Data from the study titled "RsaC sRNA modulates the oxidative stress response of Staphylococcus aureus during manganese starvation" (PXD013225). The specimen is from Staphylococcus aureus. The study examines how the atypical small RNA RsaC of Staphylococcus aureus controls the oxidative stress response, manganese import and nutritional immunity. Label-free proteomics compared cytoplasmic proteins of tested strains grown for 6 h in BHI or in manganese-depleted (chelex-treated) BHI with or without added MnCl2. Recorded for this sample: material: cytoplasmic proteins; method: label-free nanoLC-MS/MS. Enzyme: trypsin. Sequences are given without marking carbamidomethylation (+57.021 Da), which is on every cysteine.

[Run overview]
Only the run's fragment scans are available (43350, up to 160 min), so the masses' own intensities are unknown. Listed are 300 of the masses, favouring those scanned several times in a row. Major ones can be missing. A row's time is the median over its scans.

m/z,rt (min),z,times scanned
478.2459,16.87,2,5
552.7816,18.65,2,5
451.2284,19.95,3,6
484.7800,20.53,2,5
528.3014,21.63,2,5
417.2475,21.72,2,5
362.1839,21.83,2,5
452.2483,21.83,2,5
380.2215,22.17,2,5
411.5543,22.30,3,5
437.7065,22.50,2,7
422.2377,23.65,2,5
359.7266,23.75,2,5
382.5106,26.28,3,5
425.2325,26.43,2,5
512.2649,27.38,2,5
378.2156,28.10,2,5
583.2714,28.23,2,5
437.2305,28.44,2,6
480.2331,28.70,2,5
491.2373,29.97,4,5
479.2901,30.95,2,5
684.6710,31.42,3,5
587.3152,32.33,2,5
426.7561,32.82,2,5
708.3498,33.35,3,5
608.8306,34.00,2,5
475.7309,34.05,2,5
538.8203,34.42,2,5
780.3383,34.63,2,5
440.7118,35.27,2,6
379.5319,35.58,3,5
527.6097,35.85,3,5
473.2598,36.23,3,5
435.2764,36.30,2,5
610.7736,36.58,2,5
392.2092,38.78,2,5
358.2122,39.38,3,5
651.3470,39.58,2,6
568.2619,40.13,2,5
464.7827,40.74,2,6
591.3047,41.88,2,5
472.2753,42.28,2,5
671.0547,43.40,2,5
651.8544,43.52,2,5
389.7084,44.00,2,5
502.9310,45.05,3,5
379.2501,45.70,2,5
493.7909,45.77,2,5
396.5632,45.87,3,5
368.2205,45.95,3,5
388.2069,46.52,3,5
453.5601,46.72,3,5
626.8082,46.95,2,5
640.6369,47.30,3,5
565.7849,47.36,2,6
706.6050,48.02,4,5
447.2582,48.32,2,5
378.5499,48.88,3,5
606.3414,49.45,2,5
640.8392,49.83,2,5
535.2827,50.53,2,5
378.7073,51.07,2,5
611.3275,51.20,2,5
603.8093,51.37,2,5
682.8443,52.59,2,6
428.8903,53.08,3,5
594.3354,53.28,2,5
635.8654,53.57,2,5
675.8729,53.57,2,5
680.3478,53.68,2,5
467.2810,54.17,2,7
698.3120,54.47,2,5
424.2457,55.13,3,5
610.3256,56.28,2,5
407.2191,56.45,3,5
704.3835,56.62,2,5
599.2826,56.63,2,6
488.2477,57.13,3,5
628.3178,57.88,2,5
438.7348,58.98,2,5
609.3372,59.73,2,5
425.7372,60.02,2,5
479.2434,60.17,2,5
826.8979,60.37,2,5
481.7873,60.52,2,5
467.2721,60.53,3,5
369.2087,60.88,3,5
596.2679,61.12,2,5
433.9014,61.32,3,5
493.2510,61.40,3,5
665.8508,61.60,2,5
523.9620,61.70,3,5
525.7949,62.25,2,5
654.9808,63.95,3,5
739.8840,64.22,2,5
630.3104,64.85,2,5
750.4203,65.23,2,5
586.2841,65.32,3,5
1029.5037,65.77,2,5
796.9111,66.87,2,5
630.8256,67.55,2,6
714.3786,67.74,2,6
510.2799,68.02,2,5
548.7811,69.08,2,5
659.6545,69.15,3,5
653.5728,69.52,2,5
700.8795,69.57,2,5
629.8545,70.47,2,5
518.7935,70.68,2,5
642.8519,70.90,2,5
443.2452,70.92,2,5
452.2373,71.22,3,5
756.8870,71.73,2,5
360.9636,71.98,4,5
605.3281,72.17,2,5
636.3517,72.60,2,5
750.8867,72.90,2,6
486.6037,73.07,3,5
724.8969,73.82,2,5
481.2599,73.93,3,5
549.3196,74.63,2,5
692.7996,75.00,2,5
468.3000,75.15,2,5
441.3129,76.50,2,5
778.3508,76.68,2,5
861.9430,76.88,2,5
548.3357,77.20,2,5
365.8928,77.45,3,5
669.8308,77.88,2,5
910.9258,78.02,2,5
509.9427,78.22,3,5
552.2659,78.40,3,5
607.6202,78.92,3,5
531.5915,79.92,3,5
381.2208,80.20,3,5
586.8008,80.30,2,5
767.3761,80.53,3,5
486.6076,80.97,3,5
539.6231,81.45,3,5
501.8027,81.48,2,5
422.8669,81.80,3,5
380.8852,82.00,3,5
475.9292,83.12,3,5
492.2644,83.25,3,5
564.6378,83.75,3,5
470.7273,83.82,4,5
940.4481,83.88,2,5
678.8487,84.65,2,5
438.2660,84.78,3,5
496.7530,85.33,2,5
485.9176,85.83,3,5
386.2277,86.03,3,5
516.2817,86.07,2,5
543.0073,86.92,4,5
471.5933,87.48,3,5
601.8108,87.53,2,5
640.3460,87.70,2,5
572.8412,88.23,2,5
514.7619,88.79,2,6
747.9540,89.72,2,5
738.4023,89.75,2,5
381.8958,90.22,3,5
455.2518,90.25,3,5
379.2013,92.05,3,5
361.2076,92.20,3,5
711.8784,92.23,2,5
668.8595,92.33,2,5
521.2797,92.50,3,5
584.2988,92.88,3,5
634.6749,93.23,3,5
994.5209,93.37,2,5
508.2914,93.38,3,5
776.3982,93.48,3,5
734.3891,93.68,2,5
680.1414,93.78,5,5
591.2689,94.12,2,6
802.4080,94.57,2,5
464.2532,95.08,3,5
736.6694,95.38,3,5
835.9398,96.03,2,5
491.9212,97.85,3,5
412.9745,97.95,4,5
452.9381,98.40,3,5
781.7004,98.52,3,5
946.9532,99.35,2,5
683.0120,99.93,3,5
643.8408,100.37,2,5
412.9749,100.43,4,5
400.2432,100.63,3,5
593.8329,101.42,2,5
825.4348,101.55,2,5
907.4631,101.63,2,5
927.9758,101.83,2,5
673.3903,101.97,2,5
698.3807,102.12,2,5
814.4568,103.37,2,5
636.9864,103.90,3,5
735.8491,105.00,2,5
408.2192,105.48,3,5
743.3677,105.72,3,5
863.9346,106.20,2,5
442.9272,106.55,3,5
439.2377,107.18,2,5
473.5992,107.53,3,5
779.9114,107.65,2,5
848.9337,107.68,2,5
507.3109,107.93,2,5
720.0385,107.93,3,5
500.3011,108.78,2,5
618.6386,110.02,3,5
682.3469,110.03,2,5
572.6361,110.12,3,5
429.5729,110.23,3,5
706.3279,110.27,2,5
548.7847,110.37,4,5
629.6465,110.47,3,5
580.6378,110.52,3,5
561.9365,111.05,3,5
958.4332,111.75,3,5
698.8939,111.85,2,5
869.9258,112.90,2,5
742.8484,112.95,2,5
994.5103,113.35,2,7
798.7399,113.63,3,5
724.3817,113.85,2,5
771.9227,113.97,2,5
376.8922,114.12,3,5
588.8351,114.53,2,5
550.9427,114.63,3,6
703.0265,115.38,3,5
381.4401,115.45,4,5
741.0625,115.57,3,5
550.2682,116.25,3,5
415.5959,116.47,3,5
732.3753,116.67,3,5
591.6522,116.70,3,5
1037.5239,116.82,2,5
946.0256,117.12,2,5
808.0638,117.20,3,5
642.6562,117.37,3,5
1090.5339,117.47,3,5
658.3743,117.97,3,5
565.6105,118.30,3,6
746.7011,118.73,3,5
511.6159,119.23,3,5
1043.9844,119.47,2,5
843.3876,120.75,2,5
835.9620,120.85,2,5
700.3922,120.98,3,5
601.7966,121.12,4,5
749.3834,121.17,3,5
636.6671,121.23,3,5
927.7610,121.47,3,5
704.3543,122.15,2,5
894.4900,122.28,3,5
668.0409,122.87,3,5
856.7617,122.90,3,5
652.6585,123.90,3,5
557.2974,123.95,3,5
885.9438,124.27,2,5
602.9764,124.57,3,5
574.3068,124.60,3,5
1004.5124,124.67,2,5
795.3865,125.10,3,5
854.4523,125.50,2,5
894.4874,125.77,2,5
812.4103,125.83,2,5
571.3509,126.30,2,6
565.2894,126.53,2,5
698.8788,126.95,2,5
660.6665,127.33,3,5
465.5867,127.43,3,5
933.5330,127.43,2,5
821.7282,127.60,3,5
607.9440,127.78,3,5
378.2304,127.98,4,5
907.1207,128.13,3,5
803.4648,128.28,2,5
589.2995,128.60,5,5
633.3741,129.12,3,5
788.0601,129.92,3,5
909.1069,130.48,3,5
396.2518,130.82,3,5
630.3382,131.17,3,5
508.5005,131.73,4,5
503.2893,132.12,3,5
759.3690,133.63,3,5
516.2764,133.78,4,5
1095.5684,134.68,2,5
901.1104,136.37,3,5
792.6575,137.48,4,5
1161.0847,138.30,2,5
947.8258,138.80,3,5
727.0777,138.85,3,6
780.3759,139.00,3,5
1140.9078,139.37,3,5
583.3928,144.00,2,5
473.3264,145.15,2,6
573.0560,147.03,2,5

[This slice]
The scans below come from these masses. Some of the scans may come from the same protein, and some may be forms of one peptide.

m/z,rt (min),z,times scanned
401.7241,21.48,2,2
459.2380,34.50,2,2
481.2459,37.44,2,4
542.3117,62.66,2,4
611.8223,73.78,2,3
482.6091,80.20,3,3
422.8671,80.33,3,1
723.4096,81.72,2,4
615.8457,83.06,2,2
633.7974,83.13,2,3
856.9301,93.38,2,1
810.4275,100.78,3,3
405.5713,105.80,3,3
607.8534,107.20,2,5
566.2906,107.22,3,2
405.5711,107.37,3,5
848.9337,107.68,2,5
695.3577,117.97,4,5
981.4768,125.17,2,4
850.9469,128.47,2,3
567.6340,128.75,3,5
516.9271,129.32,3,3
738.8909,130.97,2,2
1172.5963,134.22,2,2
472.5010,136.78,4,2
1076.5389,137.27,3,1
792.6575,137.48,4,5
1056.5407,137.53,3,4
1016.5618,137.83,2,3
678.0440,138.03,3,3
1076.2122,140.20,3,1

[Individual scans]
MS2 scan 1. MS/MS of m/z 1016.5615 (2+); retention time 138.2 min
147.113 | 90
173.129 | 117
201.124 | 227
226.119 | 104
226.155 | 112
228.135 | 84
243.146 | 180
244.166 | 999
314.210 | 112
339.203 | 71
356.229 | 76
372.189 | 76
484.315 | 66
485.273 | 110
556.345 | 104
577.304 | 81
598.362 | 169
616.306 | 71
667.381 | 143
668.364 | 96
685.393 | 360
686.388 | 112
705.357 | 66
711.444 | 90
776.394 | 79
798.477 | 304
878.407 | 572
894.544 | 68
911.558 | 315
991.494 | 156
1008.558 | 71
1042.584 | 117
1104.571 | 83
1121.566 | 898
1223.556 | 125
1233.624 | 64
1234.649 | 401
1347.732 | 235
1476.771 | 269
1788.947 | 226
Peptide candidates:
* SLINKEILPFTAQAFDPK, probability 99%
From: Alkyl hydroperoxide reductase C (ahpC, P0A0B5)
Fragment annotation:
244.17	y2
1121.57	y10
1234.65	y11
685.39	b6
911.56	b8
798.48	b7
1476.77	y13
1347.73	y12
201.12	b2
1788.95	b16
243.15	internal NK
667.38	b6-H2O
173.13	a2
226.16	y2-H2O
314.21	b3
485.27	internal INKE
556.35	b5
668.36	b6-NH3
147.11	y1
228.14	internal IN
577.30	y5
776.39	y7
356.23	internal INK
372.19	internal NKE
616.31	internal PFTAQA
484.32	internal KEIL
705.36	y6

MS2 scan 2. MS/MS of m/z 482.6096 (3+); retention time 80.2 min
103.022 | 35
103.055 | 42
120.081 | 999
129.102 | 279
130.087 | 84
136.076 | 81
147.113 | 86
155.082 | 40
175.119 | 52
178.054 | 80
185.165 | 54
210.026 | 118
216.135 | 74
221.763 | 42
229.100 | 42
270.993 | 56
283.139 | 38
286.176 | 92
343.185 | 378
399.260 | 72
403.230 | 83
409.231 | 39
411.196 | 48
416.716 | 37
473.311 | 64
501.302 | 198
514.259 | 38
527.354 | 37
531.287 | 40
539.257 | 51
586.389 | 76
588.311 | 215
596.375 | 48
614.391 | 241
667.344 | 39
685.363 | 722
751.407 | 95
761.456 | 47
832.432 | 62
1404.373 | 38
Peptide candidates:
* SKTAIIFPGQGAQK, probability 99%
From: Malonyl CoA-acyl carrier protein transacylase (fabD, Q93QD4)
Fragment annotation:
120.08	imm. F
685.36	y7
343.19	y7²⁺
129.10	y1-H2O
614.39	b6
588.31	y6
501.30	b5
286.18	internal TAI
147.11	y1
130.09	y1-NH3
403.23	y4
586.39	a6
216.14	b2
399.26	internal TAII
473.31	a5
832.43	y8
539.26	internal PGQGAQ
411.20	internal PGQGA
596.38	b6-H2O
761.46	b7
531.29	y5
155.08	internal PG
514.26	y5-NH3
283.14	internal PGQ
416.72	y8²⁺

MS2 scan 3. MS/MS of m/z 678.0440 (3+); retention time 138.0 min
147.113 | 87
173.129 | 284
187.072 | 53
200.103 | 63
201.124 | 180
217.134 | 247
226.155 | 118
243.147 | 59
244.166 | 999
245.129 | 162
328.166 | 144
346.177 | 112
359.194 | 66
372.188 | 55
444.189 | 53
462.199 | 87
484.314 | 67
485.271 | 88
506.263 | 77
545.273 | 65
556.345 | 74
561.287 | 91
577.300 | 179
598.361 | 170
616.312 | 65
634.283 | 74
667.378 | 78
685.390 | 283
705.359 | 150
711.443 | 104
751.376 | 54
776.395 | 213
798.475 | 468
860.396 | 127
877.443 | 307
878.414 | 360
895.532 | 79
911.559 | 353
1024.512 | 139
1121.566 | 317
Same neutral mass as scan 1, at another charge and at about the same time. The peaks in common include that scan's b7, b8, y1, y2, y5, y6, y7 and y10.
Peptide candidates:
* SLINKEILPFTAQAFDPK, probability 99%
From: Alkyl hydroperoxide reductase C (ahpC, P0A0B5)
Fragment annotation:
244.17	y2
798.48	b7
911.56	b8
1121.57	y10
877.44	y8
173.13	a2
685.39	b6
217.13	internal PF-CO
776.40	y7
201.12	b2
577.30	y5
245.13	internal PF
705.36	y6
328.17	internal PFT-H2O
1024.51	y9
226.16	y2-H2O
346.18	internal PFT
561.29	y10²⁺
485.27	internal INKE
147.11	y1
462.20	internal QAFD
667.38	b6-H2O
506.26	y4
556.35	b5
484.31	internal KEIL
359.19	y3
616.31	internal PFTAQA
545.27	internal PFTAQ
200.10	internal AQ
243.15	internal NK
372.19	internal NKE

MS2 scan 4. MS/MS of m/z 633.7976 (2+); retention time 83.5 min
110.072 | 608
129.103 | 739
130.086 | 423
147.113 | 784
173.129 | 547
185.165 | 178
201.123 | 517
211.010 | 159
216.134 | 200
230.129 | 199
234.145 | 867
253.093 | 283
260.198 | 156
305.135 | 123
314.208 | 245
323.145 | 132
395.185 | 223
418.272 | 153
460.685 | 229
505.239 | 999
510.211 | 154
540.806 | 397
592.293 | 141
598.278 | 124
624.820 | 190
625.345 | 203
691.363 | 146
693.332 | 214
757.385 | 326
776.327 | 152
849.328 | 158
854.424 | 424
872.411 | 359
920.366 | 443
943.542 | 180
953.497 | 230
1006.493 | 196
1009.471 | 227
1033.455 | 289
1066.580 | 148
Peptide candidates:
* AWHDHSDAISK, probability 99%
From: Alkyl hydroperoxide reductase C (ahpC, P0A0B5)
Fragment annotation:
505.24	y9²⁺
234.15	y2
147.11	y1
129.10	y1-H2O
110.07	imm. H
920.37	b8
130.09	y1-NH3
872.41	y8
757.39	y7
1033.46	b9
253.09	internal HD
460.69	b8²⁺
1009.47	y9
395.19	b3
216.13	y2-H2O
230.13	a2
849.33	b7
510.21	b4
598.28	y10²⁺
Probably mixed in: TVIVYVTDTQK (2+, m/z 633.85): b2 201.12, b3 314.21, y5 592.29, y6 691.36, y7 854.42, y8 953.50, y9 1066.58

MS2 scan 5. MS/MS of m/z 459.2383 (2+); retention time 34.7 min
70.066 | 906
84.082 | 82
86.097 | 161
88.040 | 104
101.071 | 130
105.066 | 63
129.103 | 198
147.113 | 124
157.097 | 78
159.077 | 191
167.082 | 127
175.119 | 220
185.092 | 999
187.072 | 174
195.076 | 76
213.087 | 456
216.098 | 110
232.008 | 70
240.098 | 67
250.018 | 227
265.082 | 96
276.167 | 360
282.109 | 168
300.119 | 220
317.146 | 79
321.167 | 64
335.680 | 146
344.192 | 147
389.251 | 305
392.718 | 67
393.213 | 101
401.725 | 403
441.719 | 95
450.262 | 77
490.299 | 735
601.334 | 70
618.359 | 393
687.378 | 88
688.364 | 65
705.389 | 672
Peptide candidates:
* DPSQTITR, probability 99%
From: Alkyl hydroperoxide reductase C (ahpC, P0A0B5)
Fragment annotation:
185.09	a2
70.07	imm. P
490.30	y4
705.39	y6
213.09	b2
401.73	y7²⁺
618.36	y5
276.17	y2
389.25	y3
175.12	y1
300.12	b3
282.11	b3-H2O
86.10	imm. L/I
344.19	y6-H2O²⁺
101.07	imm. Q
216.10	internal SQ
88.04	a1
393.21	y7-NH3²⁺
687.38	y6-H2O
317.15	internal SQT
195.08	b2-H2O
601.33	y5-NH3
392.72	y7-H2O²⁺
688.36	y6-NH3

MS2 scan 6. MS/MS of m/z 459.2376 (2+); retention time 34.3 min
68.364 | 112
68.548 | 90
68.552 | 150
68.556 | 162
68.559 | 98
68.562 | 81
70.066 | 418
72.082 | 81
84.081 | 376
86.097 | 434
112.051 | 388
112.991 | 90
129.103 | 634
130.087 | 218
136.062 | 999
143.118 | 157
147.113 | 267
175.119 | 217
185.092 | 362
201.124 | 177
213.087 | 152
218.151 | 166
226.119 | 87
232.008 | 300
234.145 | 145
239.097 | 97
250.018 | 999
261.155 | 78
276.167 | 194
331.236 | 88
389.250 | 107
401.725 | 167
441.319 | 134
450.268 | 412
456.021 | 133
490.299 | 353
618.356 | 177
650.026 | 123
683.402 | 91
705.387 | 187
Same precursor as scan 5 and at about the same time. Recurring here: that scan's b2, y1, y2, y3, y4, y5, y6 and y7²⁺.
Peptide candidates:
* DPSQTITR, probability 99%
From: Alkyl hydroperoxide reductase C (ahpC, P0A0B5)
Fragment annotation:
86.10	imm. L/I
70.07	imm. P
185.09	a2
490.30	y4
175.12	y1
276.17	y2
705.39	y6
618.36	y5
401.73	y7²⁺
213.09	b2
389.25	y3

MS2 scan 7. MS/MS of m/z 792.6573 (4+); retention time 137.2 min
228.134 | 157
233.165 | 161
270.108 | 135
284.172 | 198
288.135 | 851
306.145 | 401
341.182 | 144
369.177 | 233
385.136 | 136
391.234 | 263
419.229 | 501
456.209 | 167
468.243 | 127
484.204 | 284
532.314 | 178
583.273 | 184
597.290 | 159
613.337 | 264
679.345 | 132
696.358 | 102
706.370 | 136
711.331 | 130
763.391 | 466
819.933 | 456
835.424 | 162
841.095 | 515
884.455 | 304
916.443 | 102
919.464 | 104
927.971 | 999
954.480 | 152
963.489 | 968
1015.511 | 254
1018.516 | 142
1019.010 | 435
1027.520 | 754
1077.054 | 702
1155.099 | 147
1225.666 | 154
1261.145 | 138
Peptide candidates:
* GTFIIDPDGVVQASEINADGIGRDASTLAHK, probability 99%
From: Alkyl hydroperoxide reductase C (ahpC, P0A0B5)
Fragment annotation:
927.97	y18²⁺
963.49	y19²⁺
288.14	b3-H2O
1027.52	y20²⁺
1077.05	y21²⁺
841.10	y25³⁺
419.23	b4
763.39	y15²⁺
819.93	y16²⁺
1019.01	y20-NH3²⁺
306.15	b3
884.46	y17²⁺
613.34	y12²⁺
391.23	a4
1015.51	b10
369.18	internal PDGV
284.17	y2
532.31	b5
228.13	internal VQ
1225.67	y12
954.48	y19-H2O²⁺
1155.10	y23²⁺
1018.52	y20-H2O²⁺
1261.15	y25²⁺
706.37	y14²⁺
385.14	internal DPDG
270.11	internal PDG
468.24	internal PDGVV
919.46	y18-NH3²⁺
916.44	b9

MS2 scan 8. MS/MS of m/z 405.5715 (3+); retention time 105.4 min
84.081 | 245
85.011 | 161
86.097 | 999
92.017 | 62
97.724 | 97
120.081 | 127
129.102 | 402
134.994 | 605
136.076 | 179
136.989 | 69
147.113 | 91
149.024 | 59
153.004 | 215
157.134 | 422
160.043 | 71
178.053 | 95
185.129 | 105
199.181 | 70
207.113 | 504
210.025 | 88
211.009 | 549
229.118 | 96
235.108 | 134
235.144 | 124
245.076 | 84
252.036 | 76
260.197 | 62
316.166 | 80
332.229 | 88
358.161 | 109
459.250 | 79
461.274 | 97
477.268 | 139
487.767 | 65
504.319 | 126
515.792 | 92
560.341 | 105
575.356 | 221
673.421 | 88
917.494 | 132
Peptide candidates:
* ALIDELVEKGK, probability 99%
From: Malonyl CoA-acyl carrier protein transacylase (fabD, Q93QD4)
Fragment annotation:
86.10	imm. L/I
157.13	a2
129.10	y1-H2O
84.08	imm. K-NH3
917.49	y8
358.16	internal IDE
185.13	b2
560.34	y5
461.27	y4
515.79	y9²⁺
147.11	y1
673.42	y6
332.23	y3
459.25	y8²⁺

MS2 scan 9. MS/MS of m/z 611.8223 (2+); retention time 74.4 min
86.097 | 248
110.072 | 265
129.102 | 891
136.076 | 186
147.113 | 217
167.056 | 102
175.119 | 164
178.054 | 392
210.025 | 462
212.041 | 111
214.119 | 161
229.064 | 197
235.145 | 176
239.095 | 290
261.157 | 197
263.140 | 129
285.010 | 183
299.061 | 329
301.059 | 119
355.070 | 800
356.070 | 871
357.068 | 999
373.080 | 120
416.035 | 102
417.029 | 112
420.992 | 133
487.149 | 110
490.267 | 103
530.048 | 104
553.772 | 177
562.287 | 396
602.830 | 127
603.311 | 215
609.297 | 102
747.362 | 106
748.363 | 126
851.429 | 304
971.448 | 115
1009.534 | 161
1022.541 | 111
Peptide candidates: unidentified

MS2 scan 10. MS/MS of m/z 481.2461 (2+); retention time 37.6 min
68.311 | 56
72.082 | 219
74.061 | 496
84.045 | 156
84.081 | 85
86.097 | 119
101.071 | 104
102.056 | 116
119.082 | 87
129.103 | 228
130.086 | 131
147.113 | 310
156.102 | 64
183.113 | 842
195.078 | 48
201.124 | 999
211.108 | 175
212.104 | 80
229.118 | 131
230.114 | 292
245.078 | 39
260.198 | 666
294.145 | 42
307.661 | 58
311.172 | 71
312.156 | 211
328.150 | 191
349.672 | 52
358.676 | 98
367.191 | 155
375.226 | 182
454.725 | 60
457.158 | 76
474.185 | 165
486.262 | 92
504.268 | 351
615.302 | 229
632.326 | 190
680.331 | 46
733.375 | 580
Peptide candidates:
* EVTQEDLK, probability 99%
From: Alkyl hydroperoxide reductase C (ahpC, P0A0B5)
Fragment annotation:
201.12	a2
260.20	y2
733.38	y6
74.06	imm. T
504.27	y4
147.11	y1
230.11	internal TQ
615.30	y5-NH3
129.10	y1-H2O
72.08	imm. V
312.16	b3-H2O
632.33	y5
375.23	y3
211.11	b2-H2O
474.19	internal TQED
84.05	imm. E-H2O
367.19	y6²⁺
130.09	y1-NH3
229.12	b2
86.10	imm. L/I
102.06	a1
101.07	imm. Q
358.68	y6-NH3²⁺
486.26	y4-H2O
84.08	imm. K-NH3
212.10	internal TQ-H2O
307.66	y5-H2O²⁺
245.08	internal ED

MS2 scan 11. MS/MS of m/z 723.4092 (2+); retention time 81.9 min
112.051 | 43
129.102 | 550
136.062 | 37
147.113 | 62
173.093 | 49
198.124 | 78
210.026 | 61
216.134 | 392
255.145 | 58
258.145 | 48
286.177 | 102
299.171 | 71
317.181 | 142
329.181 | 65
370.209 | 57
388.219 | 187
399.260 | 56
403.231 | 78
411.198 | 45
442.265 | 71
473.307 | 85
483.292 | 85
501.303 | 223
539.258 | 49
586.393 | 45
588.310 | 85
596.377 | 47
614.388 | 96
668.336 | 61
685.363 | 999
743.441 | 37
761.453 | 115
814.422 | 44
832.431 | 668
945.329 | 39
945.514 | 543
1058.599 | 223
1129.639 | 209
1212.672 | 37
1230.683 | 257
Same neutral mass as scan 2, in a different charge state, but 2 min later. Shared peaks include that scan's b5, b6, b7, y1, y4, y6, y7 and y8.
Peptide candidates:
* SKTAIIFPGQGAQK, probability 99%
From: Malonyl CoA-acyl carrier protein transacylase (fabD, Q93QD4)
Fragment annotation:
685.36	y7
832.43	y8
129.10	y1-H2O
945.51	y9
216.13	b2
1230.68	y12
501.30	b5
1058.60	y10
1129.64	y11
388.22	b4
317.18	b3
761.45	b7
286.18	internal TAI
614.39	b6
588.31	y6
473.31	a5
483.29	b5-H2O
403.23	y4
198.12	b2-H2O
299.17	b3-H2O
329.18	y3-NH3
147.11	y1
668.34	y7-NH3
370.21	b4-H2O
399.26	internal TAII
539.26	internal PGQGAQ
173.09	internal TA
258.15	y2-NH3
596.38	b6-H2O
586.39	a6
411.20	internal PGQGA
743.44	b7-H2O
1212.67	y12-H2O

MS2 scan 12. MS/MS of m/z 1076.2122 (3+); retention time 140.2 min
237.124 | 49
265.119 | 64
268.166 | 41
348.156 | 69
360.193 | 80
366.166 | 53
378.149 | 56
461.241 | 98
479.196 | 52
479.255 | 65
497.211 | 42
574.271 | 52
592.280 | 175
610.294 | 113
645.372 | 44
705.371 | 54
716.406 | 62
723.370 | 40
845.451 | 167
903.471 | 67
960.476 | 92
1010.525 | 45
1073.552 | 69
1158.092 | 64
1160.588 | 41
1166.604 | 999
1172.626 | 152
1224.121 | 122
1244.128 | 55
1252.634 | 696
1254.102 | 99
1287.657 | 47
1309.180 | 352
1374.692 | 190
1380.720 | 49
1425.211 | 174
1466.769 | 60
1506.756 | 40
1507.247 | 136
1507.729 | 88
Peptide candidates:
* ITYTMIGDPSQTITRNFDVLDEATGLAQR, probability 99%
From: Alkyl hydroperoxide reductase C (ahpC, P0A0B5)
Fragment annotation:
1166.60	y21²⁺
1252.63	y23²⁺
1309.18	y24²⁺
1374.69	y25²⁺
592.28	b5-H2O
1425.21	y26²⁺
845.45	y8
1172.63	y11
1507.25	y27²⁺+i
1224.12	y22²⁺
610.29	b5
461.24	b4-H2O
960.48	y9
360.19	b3-H2O
348.16	internal TYT-H2O
1073.55	y10
903.47	y16²⁺
479.26	b4
265.12	internal TY
1158.09	y21-NH3²⁺
716.41	y7
1244.13	y23-NH3²⁺
705.37	b6-H2O
366.17	internal TYT
237.12	internal TY-CO
1287.66	y12
1010.53	y18²⁺
645.37	y6
497.21	internal TYTM
723.37	b6
1506.76	y27²⁺

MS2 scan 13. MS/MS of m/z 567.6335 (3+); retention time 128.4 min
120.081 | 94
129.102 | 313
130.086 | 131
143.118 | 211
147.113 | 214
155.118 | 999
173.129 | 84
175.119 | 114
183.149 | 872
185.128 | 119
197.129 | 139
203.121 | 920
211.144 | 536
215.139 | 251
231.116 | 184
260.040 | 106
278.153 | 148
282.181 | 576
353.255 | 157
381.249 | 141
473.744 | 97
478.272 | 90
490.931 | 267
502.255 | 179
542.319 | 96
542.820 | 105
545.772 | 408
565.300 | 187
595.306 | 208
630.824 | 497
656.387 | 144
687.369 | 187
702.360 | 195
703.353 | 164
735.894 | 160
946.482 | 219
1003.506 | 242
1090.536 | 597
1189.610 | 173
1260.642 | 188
Peptide candidates:
* VMPLAVSGPFHSSLMK, probability 99%
From: Malonyl CoA-acyl carrier protein transacylase (fabD, Q93QD4)
Fragment annotation:
203.12	a2
183.15	internal PL-CO
1090.54	y10
282.18	internal PLA
211.14	internal PL
630.82	y12²⁺
545.77	y10²⁺
129.10	y1-H2O
490.93	y14³⁺
1003.51	y9
946.48	y8
147.11	y1
595.31	y11²⁺
702.36	y6
1260.64	y12
565.30	y5
687.37	y13²⁺
231.12	b2
502.26	y9²⁺
1189.61	y11
735.89	y14²⁺
278.15	y2
381.25	internal PLAV
130.09	y1-NH3
185.13	internal LA
473.74	y8²⁺
120.08	imm. F
478.27	y4

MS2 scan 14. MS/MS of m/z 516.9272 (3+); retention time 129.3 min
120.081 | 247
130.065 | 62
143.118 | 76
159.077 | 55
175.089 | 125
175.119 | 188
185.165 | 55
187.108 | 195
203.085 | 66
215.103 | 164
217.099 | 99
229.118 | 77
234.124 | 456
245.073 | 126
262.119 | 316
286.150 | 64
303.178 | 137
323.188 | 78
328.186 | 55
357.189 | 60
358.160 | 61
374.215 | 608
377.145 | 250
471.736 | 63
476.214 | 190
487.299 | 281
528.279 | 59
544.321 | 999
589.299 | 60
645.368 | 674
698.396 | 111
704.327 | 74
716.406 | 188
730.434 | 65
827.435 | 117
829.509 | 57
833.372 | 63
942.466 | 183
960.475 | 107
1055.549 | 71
Against scan 12, this peptide measures about 1677.85 Da lighter. Shared peaks include that scan's y6, y7 and y9.
Peptide candidates:
* NFDVLDEATGLAQR, probability 99%
From: Alkyl hydroperoxide reductase C (ahpC, P0A0B5)
Fragment annotation:
544.32	y5
645.37	y6
374.22	y3
234.12	a2
262.12	b2
487.30	y4
377.15	b3
120.08	imm. F
187.11	internal DV-CO
476.21	b4
175.12	y1
716.41	y7
942.47	y9-H2O
215.10	internal DV
303.18	y2
827.44	y8-H2O
698.40	y7-H2O
960.48	y9
323.19	y6²⁺
229.12	internal LD
704.33	b6
1055.55	y10-H2O
286.15	y2-NH3
833.37	b7
471.74	y9-H2O²⁺
358.16	internal LDE
589.30	b5
357.19	y3-NH3
528.28	y10-H2O²⁺
159.08	internal TG
328.19	internal DVL

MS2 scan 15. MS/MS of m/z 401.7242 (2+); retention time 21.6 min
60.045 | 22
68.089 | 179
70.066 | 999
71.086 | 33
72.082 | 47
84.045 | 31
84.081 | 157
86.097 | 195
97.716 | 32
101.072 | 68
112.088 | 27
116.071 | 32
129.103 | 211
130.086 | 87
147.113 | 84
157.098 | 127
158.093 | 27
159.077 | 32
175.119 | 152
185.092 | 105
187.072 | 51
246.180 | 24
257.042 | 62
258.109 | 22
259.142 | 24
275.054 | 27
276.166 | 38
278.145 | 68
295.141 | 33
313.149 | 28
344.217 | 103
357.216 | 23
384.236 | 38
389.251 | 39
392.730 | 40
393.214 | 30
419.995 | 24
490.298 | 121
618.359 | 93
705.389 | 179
Compared with scan 6, this peptide measures about 115.03 Da lighter. The peaks in common include scan 6's y1, y2, y3, y4, y5 and y6.
Peptide candidates:
* PSQTITR, probability 99%
From: Alkyl hydroperoxide reductase C (ahpC, P0A0B5)
Fragment annotation:
70.07	imm. P
86.10	imm. L/I
705.39	y6
175.12	y1
157.10	a2
490.30	y4
185.09	b2
618.36	y5
101.07	imm. Q
389.25	y3
276.17	y2
295.14	b3-H2O
84.05	imm. Q-NH3
393.21	parent-NH3²⁺
313.15	b3
112.09	imm. R-NH3
158.09	y1-NH3
259.14	y2-NH3
60.05	imm. S

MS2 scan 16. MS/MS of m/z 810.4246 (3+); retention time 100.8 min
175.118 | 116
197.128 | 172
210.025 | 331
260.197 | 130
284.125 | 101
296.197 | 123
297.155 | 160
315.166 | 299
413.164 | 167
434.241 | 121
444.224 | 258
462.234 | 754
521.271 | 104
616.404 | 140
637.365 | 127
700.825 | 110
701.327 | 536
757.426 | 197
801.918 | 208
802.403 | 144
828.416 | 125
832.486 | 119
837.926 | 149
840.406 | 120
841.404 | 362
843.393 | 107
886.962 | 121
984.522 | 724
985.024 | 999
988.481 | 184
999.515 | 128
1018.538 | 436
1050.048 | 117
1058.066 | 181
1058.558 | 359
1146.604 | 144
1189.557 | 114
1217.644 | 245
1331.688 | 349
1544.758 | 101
Peptide candidates:
* DAKFPVVQNVNAQGETDKEVIK, probability 99%
From: Malonyl CoA-acyl carrier protein transacylase (fabD, Q93QD4)
Fragment annotation:
985.02	y18²⁺+i
462.23	b4
984.52	y18²⁺
1018.54	y9
841.40	b16-NH3²⁺
1331.69	y12
315.17	b3
444.22	b4-H2O
1217.64	y11
757.43	b7
1058.07	y19²⁺
197.13	internal PV
297.16	b3-H2O
1146.60	y10
616.40	y5
260.20	y2
999.52	b9
637.37	internal PVVQNV
828.42	y15-NH3²⁺
296.20	internal PVV
434.24	b8-H2O²⁺
832.49	y7

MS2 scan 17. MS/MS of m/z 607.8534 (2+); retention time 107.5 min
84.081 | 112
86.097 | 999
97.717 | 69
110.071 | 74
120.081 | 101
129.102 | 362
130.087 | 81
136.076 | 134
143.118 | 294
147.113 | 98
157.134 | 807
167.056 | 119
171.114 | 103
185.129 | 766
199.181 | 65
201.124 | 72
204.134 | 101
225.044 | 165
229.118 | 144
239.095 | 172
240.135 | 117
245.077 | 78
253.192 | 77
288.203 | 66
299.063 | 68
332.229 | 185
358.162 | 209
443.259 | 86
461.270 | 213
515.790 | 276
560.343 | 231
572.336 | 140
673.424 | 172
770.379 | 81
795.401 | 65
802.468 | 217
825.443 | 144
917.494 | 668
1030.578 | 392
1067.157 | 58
Same neutral mass as scan 8, in a different charge state, but 2 min later. Shared peaks include that scan's b2, y1, y3, y4, y5, y6, y8 and y9²⁺.
Peptide candidates:
* ALIDELVEKGK, probability 99%
From: Malonyl CoA-acyl carrier protein transacylase (fabD, Q93QD4)
Fragment annotation:
86.10	imm. L/I
157.13	a2
185.13	b2
917.49	y8
1030.58	y9
129.10	y1-H2O
515.79	y9²⁺
560.34	y5
802.47	y7
461.27	y4
358.16	internal IDE
332.23	y3
673.42	y6
229.12	internal ID
572.34	y10²⁺
84.08	imm. K-NH3
204.13	y2
147.11	y1
443.26	y4-H2O
130.09	y1-NH3
245.08	internal DE
201.12	internal ID-CO

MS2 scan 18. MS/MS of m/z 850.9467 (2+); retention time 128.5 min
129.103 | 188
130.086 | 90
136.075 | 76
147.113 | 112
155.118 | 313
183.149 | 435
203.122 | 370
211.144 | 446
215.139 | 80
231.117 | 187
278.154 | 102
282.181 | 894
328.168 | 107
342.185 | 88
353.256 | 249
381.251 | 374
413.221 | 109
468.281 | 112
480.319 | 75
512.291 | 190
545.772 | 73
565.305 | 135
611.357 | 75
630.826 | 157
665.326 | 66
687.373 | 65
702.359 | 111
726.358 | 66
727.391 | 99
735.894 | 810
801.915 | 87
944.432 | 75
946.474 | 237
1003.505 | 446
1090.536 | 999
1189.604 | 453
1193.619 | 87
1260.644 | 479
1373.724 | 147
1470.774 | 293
The same neutral mass as scan 13, in a different charge state and at about the same time. Recurring here: scan 13's y9, y10, y10²⁺, y11, y12, y12²⁺, y13²⁺ and y14²⁺.
Peptide candidates:
* VMPLAVSGPFHSSLMK, probability 99%
From: Malonyl CoA-acyl carrier protein transacylase (fabD, Q93QD4)
Fragment annotation:
1090.54	y10
282.18	internal PLA
735.89	y14²⁺
1260.64	y12
1189.60	y11
1003.51	y9
211.14	internal PL
183.15	internal PL-CO
381.25	internal PLAV
203.12	a2
1470.77	y14
946.47	y8
512.29	b5
129.10	y1-H2O
231.12	b2
630.83	y12²⁺
1373.72	y13
565.31	y5
468.28	internal PLAVS
147.11	y1
702.36	y6
413.22	internal MPLA
328.17	b3
278.15	y2
130.09	y1-NH3
342.19	internal MPL
611.36	b6
545.77	y10²⁺
687.37	y13²⁺

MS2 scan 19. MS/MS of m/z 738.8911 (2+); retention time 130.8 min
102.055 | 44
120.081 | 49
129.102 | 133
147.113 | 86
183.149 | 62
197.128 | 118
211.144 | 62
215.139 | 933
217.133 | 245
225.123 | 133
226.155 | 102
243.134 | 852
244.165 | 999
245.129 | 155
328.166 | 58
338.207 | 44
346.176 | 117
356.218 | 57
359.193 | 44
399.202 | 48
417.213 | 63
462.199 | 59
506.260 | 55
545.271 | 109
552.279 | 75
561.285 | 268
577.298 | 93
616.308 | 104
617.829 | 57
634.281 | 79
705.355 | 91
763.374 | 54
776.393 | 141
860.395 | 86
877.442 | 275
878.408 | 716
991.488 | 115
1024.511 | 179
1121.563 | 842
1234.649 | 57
Relative to scan 1, this peptide measures about 555.34 Da lighter. Recurring here: scan 1's y1, y2, y5, y6, y7, y10 and y11. Shifted by that mass: scan 1's b7 to 243.13 (b2 here), b8 to 356.22 (b3 here).
Peptide candidates:
* EILPFTAQAFDPK, probability 99%
From: Alkyl hydroperoxide reductase C (ahpC, P0A0B5)
Fragment annotation:
244.17	y2
215.14	a2
243.13	b2
1121.56	y10
877.44	y8
561.29	y10²⁺
217.13	internal PF-CO
1024.51	y9
245.13	internal PF
776.39	y7
129.10	y1-H2O
225.12	b2-H2O
346.18	internal PFT
545.27	internal PFTAQ
616.31	internal PFTAQA
226.16	y2-H2O
577.30	y5
705.36	y6
147.11	y1
552.28	y10-H2O²⁺
417.21	internal PFTA
211.14	internal LP
183.15	internal LP-CO
462.20	internal QAFD
328.17	internal PFT-H2O
617.83	y11²⁺
1234.65	y11
356.22	b3
506.26	y4
120.08	imm. F
102.06	a1
338.21	b3-H2O
359.19	y3

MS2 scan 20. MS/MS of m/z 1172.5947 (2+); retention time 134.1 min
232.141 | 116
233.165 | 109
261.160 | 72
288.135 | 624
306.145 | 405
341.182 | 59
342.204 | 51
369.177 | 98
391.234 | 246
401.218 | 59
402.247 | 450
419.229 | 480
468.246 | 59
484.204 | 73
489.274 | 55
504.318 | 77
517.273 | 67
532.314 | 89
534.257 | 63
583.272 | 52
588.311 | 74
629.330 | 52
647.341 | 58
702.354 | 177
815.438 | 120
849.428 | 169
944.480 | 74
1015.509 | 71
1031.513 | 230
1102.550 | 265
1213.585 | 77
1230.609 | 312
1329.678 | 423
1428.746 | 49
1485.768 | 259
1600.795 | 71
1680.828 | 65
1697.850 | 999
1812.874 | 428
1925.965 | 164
Against scan 7, this peptide measures about 823.43 Da lighter. Recurring here: scan 7's b3, b4, b5 and b10. Moved by the same mass, divided by the ion's charge: that scan's y12 to 402.25 (y4 here), y25²⁺ to 849.43 (y17²⁺ here).
Peptide candidates:
* GTFIIDPDGVVQASEINADGIGR, probability 99%
From: Alkyl hydroperoxide reductase C (ahpC, P0A0B5)
Fragment annotation:
1697.85	y17
288.14	b3-H2O
419.23	b4
402.25	y4
1812.87	y18
1329.68	y13
306.15	b3
1230.61	y12
1102.55	y11
1485.77	y15
391.23	a4
1031.51	y10
702.35	y7
849.43	y17²⁺
1925.97	y19
815.44	y8
232.14	y2
233.17	internal FI-CO
369.18	internal PDGV
532.31	b5
504.32	a5
1213.59	y12-NH3
944.48	y9
588.31	y6
261.16	internal FI
1015.51	b10
1600.80	y16
517.27	y5
1680.83	y17-NH3
468.25	internal PDGVV
401.22	b4-H2O
647.34	b6
489.27	internal FIID
629.33	b6-H2O
342.20	internal IID
1428.75	y14

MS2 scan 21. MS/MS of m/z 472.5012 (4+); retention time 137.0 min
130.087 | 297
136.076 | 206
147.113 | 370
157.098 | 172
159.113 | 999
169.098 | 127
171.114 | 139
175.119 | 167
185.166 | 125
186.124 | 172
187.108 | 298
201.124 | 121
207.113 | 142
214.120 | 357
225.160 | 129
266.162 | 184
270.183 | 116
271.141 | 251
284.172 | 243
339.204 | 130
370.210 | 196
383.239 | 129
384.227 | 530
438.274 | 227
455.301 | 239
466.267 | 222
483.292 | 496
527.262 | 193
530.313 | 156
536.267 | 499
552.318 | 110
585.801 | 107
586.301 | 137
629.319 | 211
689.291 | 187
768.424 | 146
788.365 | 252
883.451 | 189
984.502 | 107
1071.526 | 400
Peptide candidates:
* LGVNVFSVSTDTHFVHK, probability 99%
From: Alkyl hydroperoxide reductase C (ahpC, P0A0B5)
Fragment annotation:
159.11	internal SV-CO
384.23	b4
536.27	y9²⁺
483.29	b5
1071.53	y9
147.11	y1
214.12	internal VN
187.11	internal SV
130.09	y1-NH3
271.14	internal GVN
284.17	y2
455.30	a5
466.27	b5-NH3
629.32	y11²⁺
370.21	internal GVNV
527.26	y9-H2O²⁺
883.45	y7
266.16	y2-H2O
186.12	internal VN-CO
157.10	internal GV
530.31	y4
768.42	y6
171.11	b2
586.30	y10²⁺+i
383.24	y3
169.10	internal SV-H2O
270.18	b3
585.80	y10²⁺
984.50	y8

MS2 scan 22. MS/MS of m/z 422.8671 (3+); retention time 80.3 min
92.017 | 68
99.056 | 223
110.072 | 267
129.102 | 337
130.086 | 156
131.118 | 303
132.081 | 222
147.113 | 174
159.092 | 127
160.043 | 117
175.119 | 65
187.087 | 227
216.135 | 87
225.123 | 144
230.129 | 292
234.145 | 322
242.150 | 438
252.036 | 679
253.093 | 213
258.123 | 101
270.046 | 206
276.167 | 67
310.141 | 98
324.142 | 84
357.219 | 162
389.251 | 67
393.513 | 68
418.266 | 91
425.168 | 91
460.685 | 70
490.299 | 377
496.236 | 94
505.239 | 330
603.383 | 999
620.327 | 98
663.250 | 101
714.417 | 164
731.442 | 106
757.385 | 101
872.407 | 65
The same neutral mass as scan 4, in a different charge state, but 3 min earlier. Recurring here: that scan's b8²⁺, y1, y2, y7, y8 and y9²⁺.
Peptide candidates:
* AWHDHSDAISK, probability 99%
From: Alkyl hydroperoxide reductase C (ahpC, P0A0B5)
Fragment annotation:
129.10	y1-H2O
505.24	y9²⁺
234.15	y2
230.13	a2
110.07	imm. H
147.11	y1
130.09	y1-NH3
159.09	imm. W
757.39	y7
258.12	b2
620.33	y6
496.24	y9-H2O²⁺
418.27	y4
425.17	b7²⁺
216.14	y2-H2O
460.69	b8²⁺
872.41	y8

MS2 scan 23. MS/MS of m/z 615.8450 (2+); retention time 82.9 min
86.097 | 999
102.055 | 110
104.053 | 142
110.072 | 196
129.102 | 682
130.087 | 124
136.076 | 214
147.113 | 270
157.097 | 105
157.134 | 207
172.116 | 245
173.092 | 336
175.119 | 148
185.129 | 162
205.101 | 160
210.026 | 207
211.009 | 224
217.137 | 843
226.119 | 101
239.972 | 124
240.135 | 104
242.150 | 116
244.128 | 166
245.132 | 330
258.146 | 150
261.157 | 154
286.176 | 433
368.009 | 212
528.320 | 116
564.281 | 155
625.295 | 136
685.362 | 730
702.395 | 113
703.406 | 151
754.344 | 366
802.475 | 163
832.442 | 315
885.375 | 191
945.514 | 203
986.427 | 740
Against scan 11, this peptide measures about 215.13 Da lighter. Recurring here: that scan's y1, y7 and y9. Moved by the same mass: scan 11's b4 to 173.09 (b2 here), b5 to 286.18 (b3 here).
Peptide candidates:
* TAIIFPGQGAQK, probability 90%
From: Malonyl CoA-acyl carrier protein transacylase (fabD, Q93QD4)
Fragment annotation:
86.10	imm. L/I
685.36	y7
129.10	y1-H2O
286.18	b3
173.09	b2
147.11	y1
945.51	y9
258.15	y2-NH3
130.09	y1-NH3
528.32	b5-H2O

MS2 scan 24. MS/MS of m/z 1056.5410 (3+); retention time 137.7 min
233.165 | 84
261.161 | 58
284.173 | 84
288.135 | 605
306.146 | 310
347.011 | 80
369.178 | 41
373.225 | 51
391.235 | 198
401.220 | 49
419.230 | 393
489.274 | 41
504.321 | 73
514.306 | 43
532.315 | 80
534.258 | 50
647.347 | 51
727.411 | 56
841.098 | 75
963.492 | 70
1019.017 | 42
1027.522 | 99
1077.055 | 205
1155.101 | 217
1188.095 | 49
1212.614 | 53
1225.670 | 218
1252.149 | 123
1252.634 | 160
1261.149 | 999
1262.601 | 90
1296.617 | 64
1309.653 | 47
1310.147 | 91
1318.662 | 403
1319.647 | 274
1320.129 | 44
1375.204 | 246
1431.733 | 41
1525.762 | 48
Same neutral mass as scan 7, at another charge. Shared peaks include scan 7's b5, y2, y12, y19²⁺, y20²⁺, y21²⁺, y23²⁺ and y25²⁺.
Peptide candidates:
* GTFIIDPDGVVQASEINADGIGRDASTLAHK, probability 90%
From: Alkyl hydroperoxide reductase C (ahpC, P0A0B5)
Fragment annotation:
1261.15	y25²⁺
288.14	b3-H2O
1318.66	y26²⁺
419.23	b4
306.15	b3
1375.20	y27²⁺
1225.67	y12
1155.10	y23²⁺
1077.06	y21²⁺
391.24	a4
1252.63	y25-NH3²⁺
1027.52	y20²⁺
1310.15	y26-NH3²⁺
233.17	internal FI-CO
284.17	y2
532.32	b5
504.32	a5
963.49	y19²⁺
261.16	internal FI
727.41	y7
1212.61	y24²⁺
647.35	b6
401.22	b4-H2O
1309.65	y26-H2O²⁺
514.31	b5-H2O
1019.02	y20-NH3²⁺
489.27	internal FIID
369.18	internal PDGV
1431.73	y28²⁺

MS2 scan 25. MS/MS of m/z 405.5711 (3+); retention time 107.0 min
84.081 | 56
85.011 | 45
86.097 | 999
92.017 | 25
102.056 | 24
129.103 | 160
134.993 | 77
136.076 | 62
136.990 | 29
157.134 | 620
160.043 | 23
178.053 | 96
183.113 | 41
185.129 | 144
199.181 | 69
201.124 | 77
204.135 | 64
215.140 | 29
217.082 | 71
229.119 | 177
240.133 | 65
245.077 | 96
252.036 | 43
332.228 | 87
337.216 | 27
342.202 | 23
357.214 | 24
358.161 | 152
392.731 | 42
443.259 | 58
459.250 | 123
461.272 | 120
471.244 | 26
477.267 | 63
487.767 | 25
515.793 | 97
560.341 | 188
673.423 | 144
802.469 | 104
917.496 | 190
Same neutral mass as scan 17, at another charge. Recurring here: scan 17's y2, y3, y4, y5, y6, y7, y8 and y9²⁺.
Peptide candidates:
* ALIDELVEKGK, probability 99%
From: Malonyl CoA-acyl carrier protein transacylase (fabD, Q93QD4)
Fragment annotation:
86.10	imm. L/I
157.13	a2
917.50	y8
560.34	y5
229.12	internal ID
129.10	y1-H2O
358.16	internal IDE
673.42	y6
185.13	b2
459.25	y8²⁺
461.27	y4
802.47	y7
515.79	y9²⁺
245.08	internal DE
332.23	y3
201.12	internal ID-CO
217.08	internal DE-CO
204.14	y2
443.26	y4-H2O
84.08	imm. K-NH3
392.73	y7-H2O²⁺
337.22	y6²⁺
471.24	internal LIDE
357.21	internal VEK
102.06	imm. E
342.20	internal LID

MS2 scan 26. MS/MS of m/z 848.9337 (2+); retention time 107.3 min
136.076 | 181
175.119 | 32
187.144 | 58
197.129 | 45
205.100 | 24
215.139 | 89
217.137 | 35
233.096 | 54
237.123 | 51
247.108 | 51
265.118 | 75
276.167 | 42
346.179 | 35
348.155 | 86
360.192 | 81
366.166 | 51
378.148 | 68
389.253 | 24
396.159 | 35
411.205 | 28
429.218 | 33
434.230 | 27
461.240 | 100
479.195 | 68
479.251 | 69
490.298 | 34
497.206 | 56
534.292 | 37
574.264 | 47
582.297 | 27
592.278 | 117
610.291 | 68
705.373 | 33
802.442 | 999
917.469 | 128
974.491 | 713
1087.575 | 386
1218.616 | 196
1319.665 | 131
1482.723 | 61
Relative to scan 5, this peptide measures about 779.39 Da heavier. Shared peaks include scan 5's y1, y2, y3 and y4.
Peptide candidates:
* ITYTMIGDPSQTITR, probability 99%
From: Alkyl hydroperoxide reductase C (ahpC, P0A0B5)
Fragment annotation:
802.44	y7
974.49	y9
1087.58	y10
1218.62	y11
136.08	imm. Y
1319.67	y12
917.47	y8
592.28	b5-H2O
461.24	b4-H2O
215.14	b2
348.16	internal TYT-H2O
360.19	b3-H2O
265.12	internal TY
479.25	b4
610.29	b5
378.15	internal YTM-H2O
1482.72	y13
187.14	a2
497.21	internal TYTM
233.10	internal TM
247.11	internal TY-H2O
237.12	internal TY-CO
366.17	internal TYT
197.13	b2-H2O
276.17	y2
346.18	internal TMI
396.16	internal YTM
490.30	y4
175.12	y1
582.30	a5
389.25	y3
205.10	internal TM-CO

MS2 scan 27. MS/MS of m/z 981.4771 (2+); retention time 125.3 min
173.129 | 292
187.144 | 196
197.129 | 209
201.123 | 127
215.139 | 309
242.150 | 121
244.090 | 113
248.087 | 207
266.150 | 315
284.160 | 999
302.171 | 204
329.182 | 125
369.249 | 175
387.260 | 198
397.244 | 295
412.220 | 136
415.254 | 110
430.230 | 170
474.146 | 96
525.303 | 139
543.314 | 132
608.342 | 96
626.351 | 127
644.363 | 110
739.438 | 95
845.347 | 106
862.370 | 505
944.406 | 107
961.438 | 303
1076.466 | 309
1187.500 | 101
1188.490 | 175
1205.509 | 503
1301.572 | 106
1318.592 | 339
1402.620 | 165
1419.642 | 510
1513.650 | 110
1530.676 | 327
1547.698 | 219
Peptide candidates:
* LTSIQTLEDVKGWNEND, probability 99%
From: Malonyl CoA-acyl carrier protein transacylase (fabD, Q93QD4)
Fragment annotation:
284.16	b3-H2O
1419.64	y12
862.37	y7
1205.51	y10
1318.59	y11
1530.68	y13-NH3
215.14	b2
1076.47	y9
961.44	y8
397.24	b4-H2O
173.13	internal SI-CO
1547.70	y13
197.13	b2-H2O
248.09	y2
302.17	b3
387.26	a4
187.14	a2
1188.49	y10-NH3
430.23	internal TSIQ
1402.62	y12-NH3
525.30	b5-H2O
543.31	b5
626.35	b6-H2O
201.12	internal SI
329.18	internal SIQ
242.15	internal IQ
415.25	b4
644.36	b6
944.41	y8-NH3
845.35	y7-NH3
1301.57	y11-NH3
1187.50	y10-H2O
474.15	y4-NH3
739.44	b7-H2O

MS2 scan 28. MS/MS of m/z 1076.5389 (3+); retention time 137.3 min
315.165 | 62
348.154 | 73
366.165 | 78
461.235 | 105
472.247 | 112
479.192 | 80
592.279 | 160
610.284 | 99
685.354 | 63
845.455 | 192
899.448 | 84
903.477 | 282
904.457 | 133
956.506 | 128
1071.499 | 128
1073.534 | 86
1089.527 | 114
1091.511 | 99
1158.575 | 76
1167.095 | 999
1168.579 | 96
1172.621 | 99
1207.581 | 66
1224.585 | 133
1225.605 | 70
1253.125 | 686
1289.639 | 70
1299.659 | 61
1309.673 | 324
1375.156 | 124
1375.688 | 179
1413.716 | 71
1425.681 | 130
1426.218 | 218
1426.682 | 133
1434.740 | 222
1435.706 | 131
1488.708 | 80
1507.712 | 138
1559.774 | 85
Against scan 12, this peptide measures about 0.98 Da heavier. Recurring here: that scan's b5, y8 and y11. Shifted by that mass, divided by the ion's charge: scan 12's y21²⁺ to 1167.10, y22²⁺ to 1224.59, y23²⁺ to 1253.13, y24²⁺ to 1309.67, y25²⁺ to 1375.16.
Peptide candidates:
* ITYTMIGDPSQTITRN[Deamidated]FDVLDEATGLAQR, probability 70%
* ITYTMIGDPSQ[Deamidated]TITRNFDVLDEATGLAQR, probability 5%
Too few site-determining ions to place the modification firmly.
From: Alkyl hydroperoxide reductase C (ahpC, P0A0B5), if the peptide is right
Fragment annotation, taking the likeliest candidate:
1167.10	y21²⁺
1253.13	y23²⁺
1309.67	y24²⁺
1434.74	y13
845.46	y8
592.28	b5-H2O
1224.59	y22²⁺
1425.68	y26²⁺
1375.16	y25²⁺
461.24	b4-H2O
1172.62	y11
610.28	b5
366.17	internal TYT
1158.58	y21-NH3²⁺
348.15	internal TYT-H2O
1207.58	b11

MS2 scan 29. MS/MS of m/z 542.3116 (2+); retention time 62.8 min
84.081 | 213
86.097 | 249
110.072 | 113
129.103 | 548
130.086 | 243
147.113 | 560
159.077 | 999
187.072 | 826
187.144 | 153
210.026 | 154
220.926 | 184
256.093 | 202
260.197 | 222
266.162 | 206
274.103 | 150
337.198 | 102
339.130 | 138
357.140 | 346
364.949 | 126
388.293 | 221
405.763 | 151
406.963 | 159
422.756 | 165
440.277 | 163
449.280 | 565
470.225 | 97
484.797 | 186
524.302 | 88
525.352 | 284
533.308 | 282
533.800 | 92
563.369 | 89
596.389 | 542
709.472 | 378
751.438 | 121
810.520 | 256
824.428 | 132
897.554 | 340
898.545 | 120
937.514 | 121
Peptide candidates:
* DASTLAHKIK, probability 99%
From: Alkyl hydroperoxide reductase C (ahpC, P0A0B5)
Fragment annotation:
159.08	a2
187.07	b2
449.28	y8²⁺
147.11	y1
129.10	y1-H2O
596.39	y5
709.47	y6
357.14	b4-H2O
897.55	y8
525.35	y4
533.31	parent-H2O²⁺
810.52	y7
86.10	imm. L/I
130.09	y1-NH3
260.20	y2
388.29	y3
84.08	imm. K-NH3
266.16	internal HK
256.09	b3-H2O
484.80	y9²⁺
440.28	y8-H2O²⁺
405.76	y7²⁺
274.10	b3
824.43	b8
937.51	b9
110.07	imm. H
337.20	internal AHK
470.23	b5-H2O
533.80	parent-NH3²⁺

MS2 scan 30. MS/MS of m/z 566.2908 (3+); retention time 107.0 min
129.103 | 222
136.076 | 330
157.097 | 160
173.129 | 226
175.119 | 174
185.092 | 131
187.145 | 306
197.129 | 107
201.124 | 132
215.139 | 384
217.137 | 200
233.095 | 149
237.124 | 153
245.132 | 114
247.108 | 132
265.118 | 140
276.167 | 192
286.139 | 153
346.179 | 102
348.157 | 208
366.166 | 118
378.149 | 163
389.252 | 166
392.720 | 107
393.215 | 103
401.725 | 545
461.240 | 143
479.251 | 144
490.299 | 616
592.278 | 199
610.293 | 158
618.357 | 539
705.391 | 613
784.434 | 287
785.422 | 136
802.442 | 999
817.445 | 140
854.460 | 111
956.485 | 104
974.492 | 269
The same neutral mass as scan 26, at another charge and at about the same time. Recurring here: scan 26's b4, b5, y1, y2, y3, y4, y7 and y9.
Peptide candidates:
* ITYTMIGDPSQTITR, probability 99%
From: Alkyl hydroperoxide reductase C (ahpC, P0A0B5)
Fragment annotation:
802.44	y7
490.30	y4
705.39	y6
401.73	y7²⁺
618.36	y5
215.14	b2
136.08	imm. Y
187.15	a2
784.43	y7-H2O
974.49	y9
348.16	internal TYT-H2O
217.14	internal MI-CO
592.28	b5-H2O
276.17	y2
175.12	y1
389.25	y3
157.10	internal PS-CO
610.29	b5
286.14	internal IGD
237.12	internal TY-CO
233.10	internal TM
479.25	b4
461.24	b4-H2O
265.12	internal TY
785.42	y7-NH3
247.11	internal TY-H2O
185.09	internal PS
366.17	internal TYT
245.13	internal MI
392.72	y7-H2O²⁺
197.13	b2-H2O
956.49	y9-H2O
393.22	y7-NH3²⁺
346.18	internal TMI

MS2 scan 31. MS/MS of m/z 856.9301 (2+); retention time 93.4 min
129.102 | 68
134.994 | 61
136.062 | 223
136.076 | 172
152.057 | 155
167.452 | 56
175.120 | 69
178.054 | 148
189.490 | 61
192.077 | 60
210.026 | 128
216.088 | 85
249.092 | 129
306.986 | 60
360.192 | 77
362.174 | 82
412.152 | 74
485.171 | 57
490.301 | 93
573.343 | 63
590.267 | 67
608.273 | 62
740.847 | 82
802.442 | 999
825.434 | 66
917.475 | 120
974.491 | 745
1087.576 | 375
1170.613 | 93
Against scan 26, this peptide measures about 15.99 Da heavier. Recurring here: that scan's y1, y4, y7, y8, y9 and y10.
Peptide candidates:
* ITYTM[Oxidation]IGDPSQTITR, probability 90%
From: Alkyl hydroperoxide reductase C (ahpC, P0A0B5)
Fragment annotation:
802.44	y7
974.49	y9
1087.58	y10
136.08	imm. Y
249.09	internal TM[Oxidation]
917.48	y8
490.30	y4
1170.61	y11-CH4SO
362.17	internal TM[Oxidation]I
360.19	b3-H2O
412.15	internal YTM[Oxidation]
175.12	y1
608.27	b5-H2O

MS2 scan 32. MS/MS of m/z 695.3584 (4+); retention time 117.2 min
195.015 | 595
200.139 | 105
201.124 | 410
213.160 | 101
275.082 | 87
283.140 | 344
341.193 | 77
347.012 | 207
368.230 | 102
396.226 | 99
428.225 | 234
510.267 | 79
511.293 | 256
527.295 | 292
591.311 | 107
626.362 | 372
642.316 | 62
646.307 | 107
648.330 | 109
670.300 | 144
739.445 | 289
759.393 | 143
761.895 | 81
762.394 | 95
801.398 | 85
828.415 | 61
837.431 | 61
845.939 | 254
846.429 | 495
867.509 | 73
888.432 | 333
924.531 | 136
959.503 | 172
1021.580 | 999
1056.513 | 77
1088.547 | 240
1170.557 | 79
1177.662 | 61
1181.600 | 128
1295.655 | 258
Peptide candidates:
* SLSSDDKIIEPANINCPGQIVVSGHK, probability 99%
From: Malonyl CoA-acyl carrier protein transacylase (fabD, Q93QD4)
Fragment annotation:
1021.58	y10
846.43	b8
201.12	b2
626.36	y6
283.14	internal PAN
527.30	y5
739.45	y7
1295.66	y12
511.29	y10²⁺
845.94	y16²⁺
1088.55	b10
428.23	y4
959.50	b9
670.30	internal PANINC
924.53	y9
1181.60	y11
648.33	y12²⁺
591.31	y11²⁺
213.16	internal IV
396.23	internal PANI
762.39	y14²⁺+i
275.08	internal NC
761.90	y14²⁺
510.27	y5-NH3
341.19	y3
867.51	y8
837.43	y16-NH3²⁺
828.42	b8-H2O

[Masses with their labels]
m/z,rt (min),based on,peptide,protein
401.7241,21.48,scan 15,PSQTITR,ahpC
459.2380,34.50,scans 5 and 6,DPSQTITR,ahpC
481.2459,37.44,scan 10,EVTQEDLK,ahpC
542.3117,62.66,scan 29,DASTLAHKIK,ahpC
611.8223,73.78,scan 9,unknown,-
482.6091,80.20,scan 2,SKTAIIFPGQGAQK,fabD
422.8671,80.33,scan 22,AWHDHSDAISK,ahpC
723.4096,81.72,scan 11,SKTAIIFPGQGAQK,fabD
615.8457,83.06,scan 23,TAIIFPGQGAQK,fabD
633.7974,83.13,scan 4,AWHDHSDAISK,ahpC
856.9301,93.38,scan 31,ITYTM[Oxidation]IGDPSQTITR,ahpC
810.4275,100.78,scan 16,DAKFPVVQNVNAQGETDKEVIK,fabD
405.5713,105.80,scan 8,ALIDELVEKGK,fabD
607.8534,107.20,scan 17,ALIDELVEKGK,fabD
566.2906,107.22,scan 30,ITYTMIGDPSQTITR,ahpC
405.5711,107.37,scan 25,ALIDELVEKGK,fabD
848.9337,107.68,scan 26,ITYTMIGDPSQTITR,ahpC
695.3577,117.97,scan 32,SLSSDDKIIEPANINCPGQIVVSGHK,fabD
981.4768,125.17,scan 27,LTSIQTLEDVKGWNEND,fabD
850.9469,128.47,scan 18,VMPLAVSGPFHSSLMK,fabD
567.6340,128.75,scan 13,VMPLAVSGPFHSSLMK,fabD
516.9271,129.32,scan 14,NFDVLDEATGLAQR,ahpC
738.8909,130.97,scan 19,EILPFTAQAFDPK,ahpC
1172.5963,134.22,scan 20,GTFIIDPDGVVQASEINADGIGR,ahpC
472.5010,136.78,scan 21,LGVNVFSVSTDTHFVHK,ahpC
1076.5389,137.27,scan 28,ITYTMIGDPSQTITRN[Deamidated]FDVLDEATGLAQR (uncertain),"ahpC, if the peptide is right"
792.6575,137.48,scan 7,GTFIIDPDGVVQASEINADGIGRDASTLAHK,ahpC
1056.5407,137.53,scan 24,GTFIIDPDGVVQASEINADGIGRDASTLAHK,ahpC
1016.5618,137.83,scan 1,SLINKEILPFTAQAFDPK,ahpC
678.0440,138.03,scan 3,SLINKEILPFTAQAFDPK,ahpC
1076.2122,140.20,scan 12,ITYTMIGDPSQTITRNFDVLDEATGLAQR,ahpC

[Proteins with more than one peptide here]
- Scans 1, 3, 4, 5, 6, 7, 10, 12, 14, 15, 19, 20, 21, 22, 24, 26, 29, 30 and 31: 13 peptides of Alkyl hydroperoxide reductase C (ahpC, P0A0B5). These scans cover residues 2-19, 25-32 and 66-155 of its 189 residues. Scan 28 may belong here too.
- Scans 2, 8, 11, 13, 16, 17, 18, 23, 25, 27 and 32: 7 peptides of Malonyl CoA-acyl carrier protein transacylase (fabD, Q93QD4). These scans cover residues 2-15, 146-182, 189-204, 221-242 and 292-308 of its 308 residues.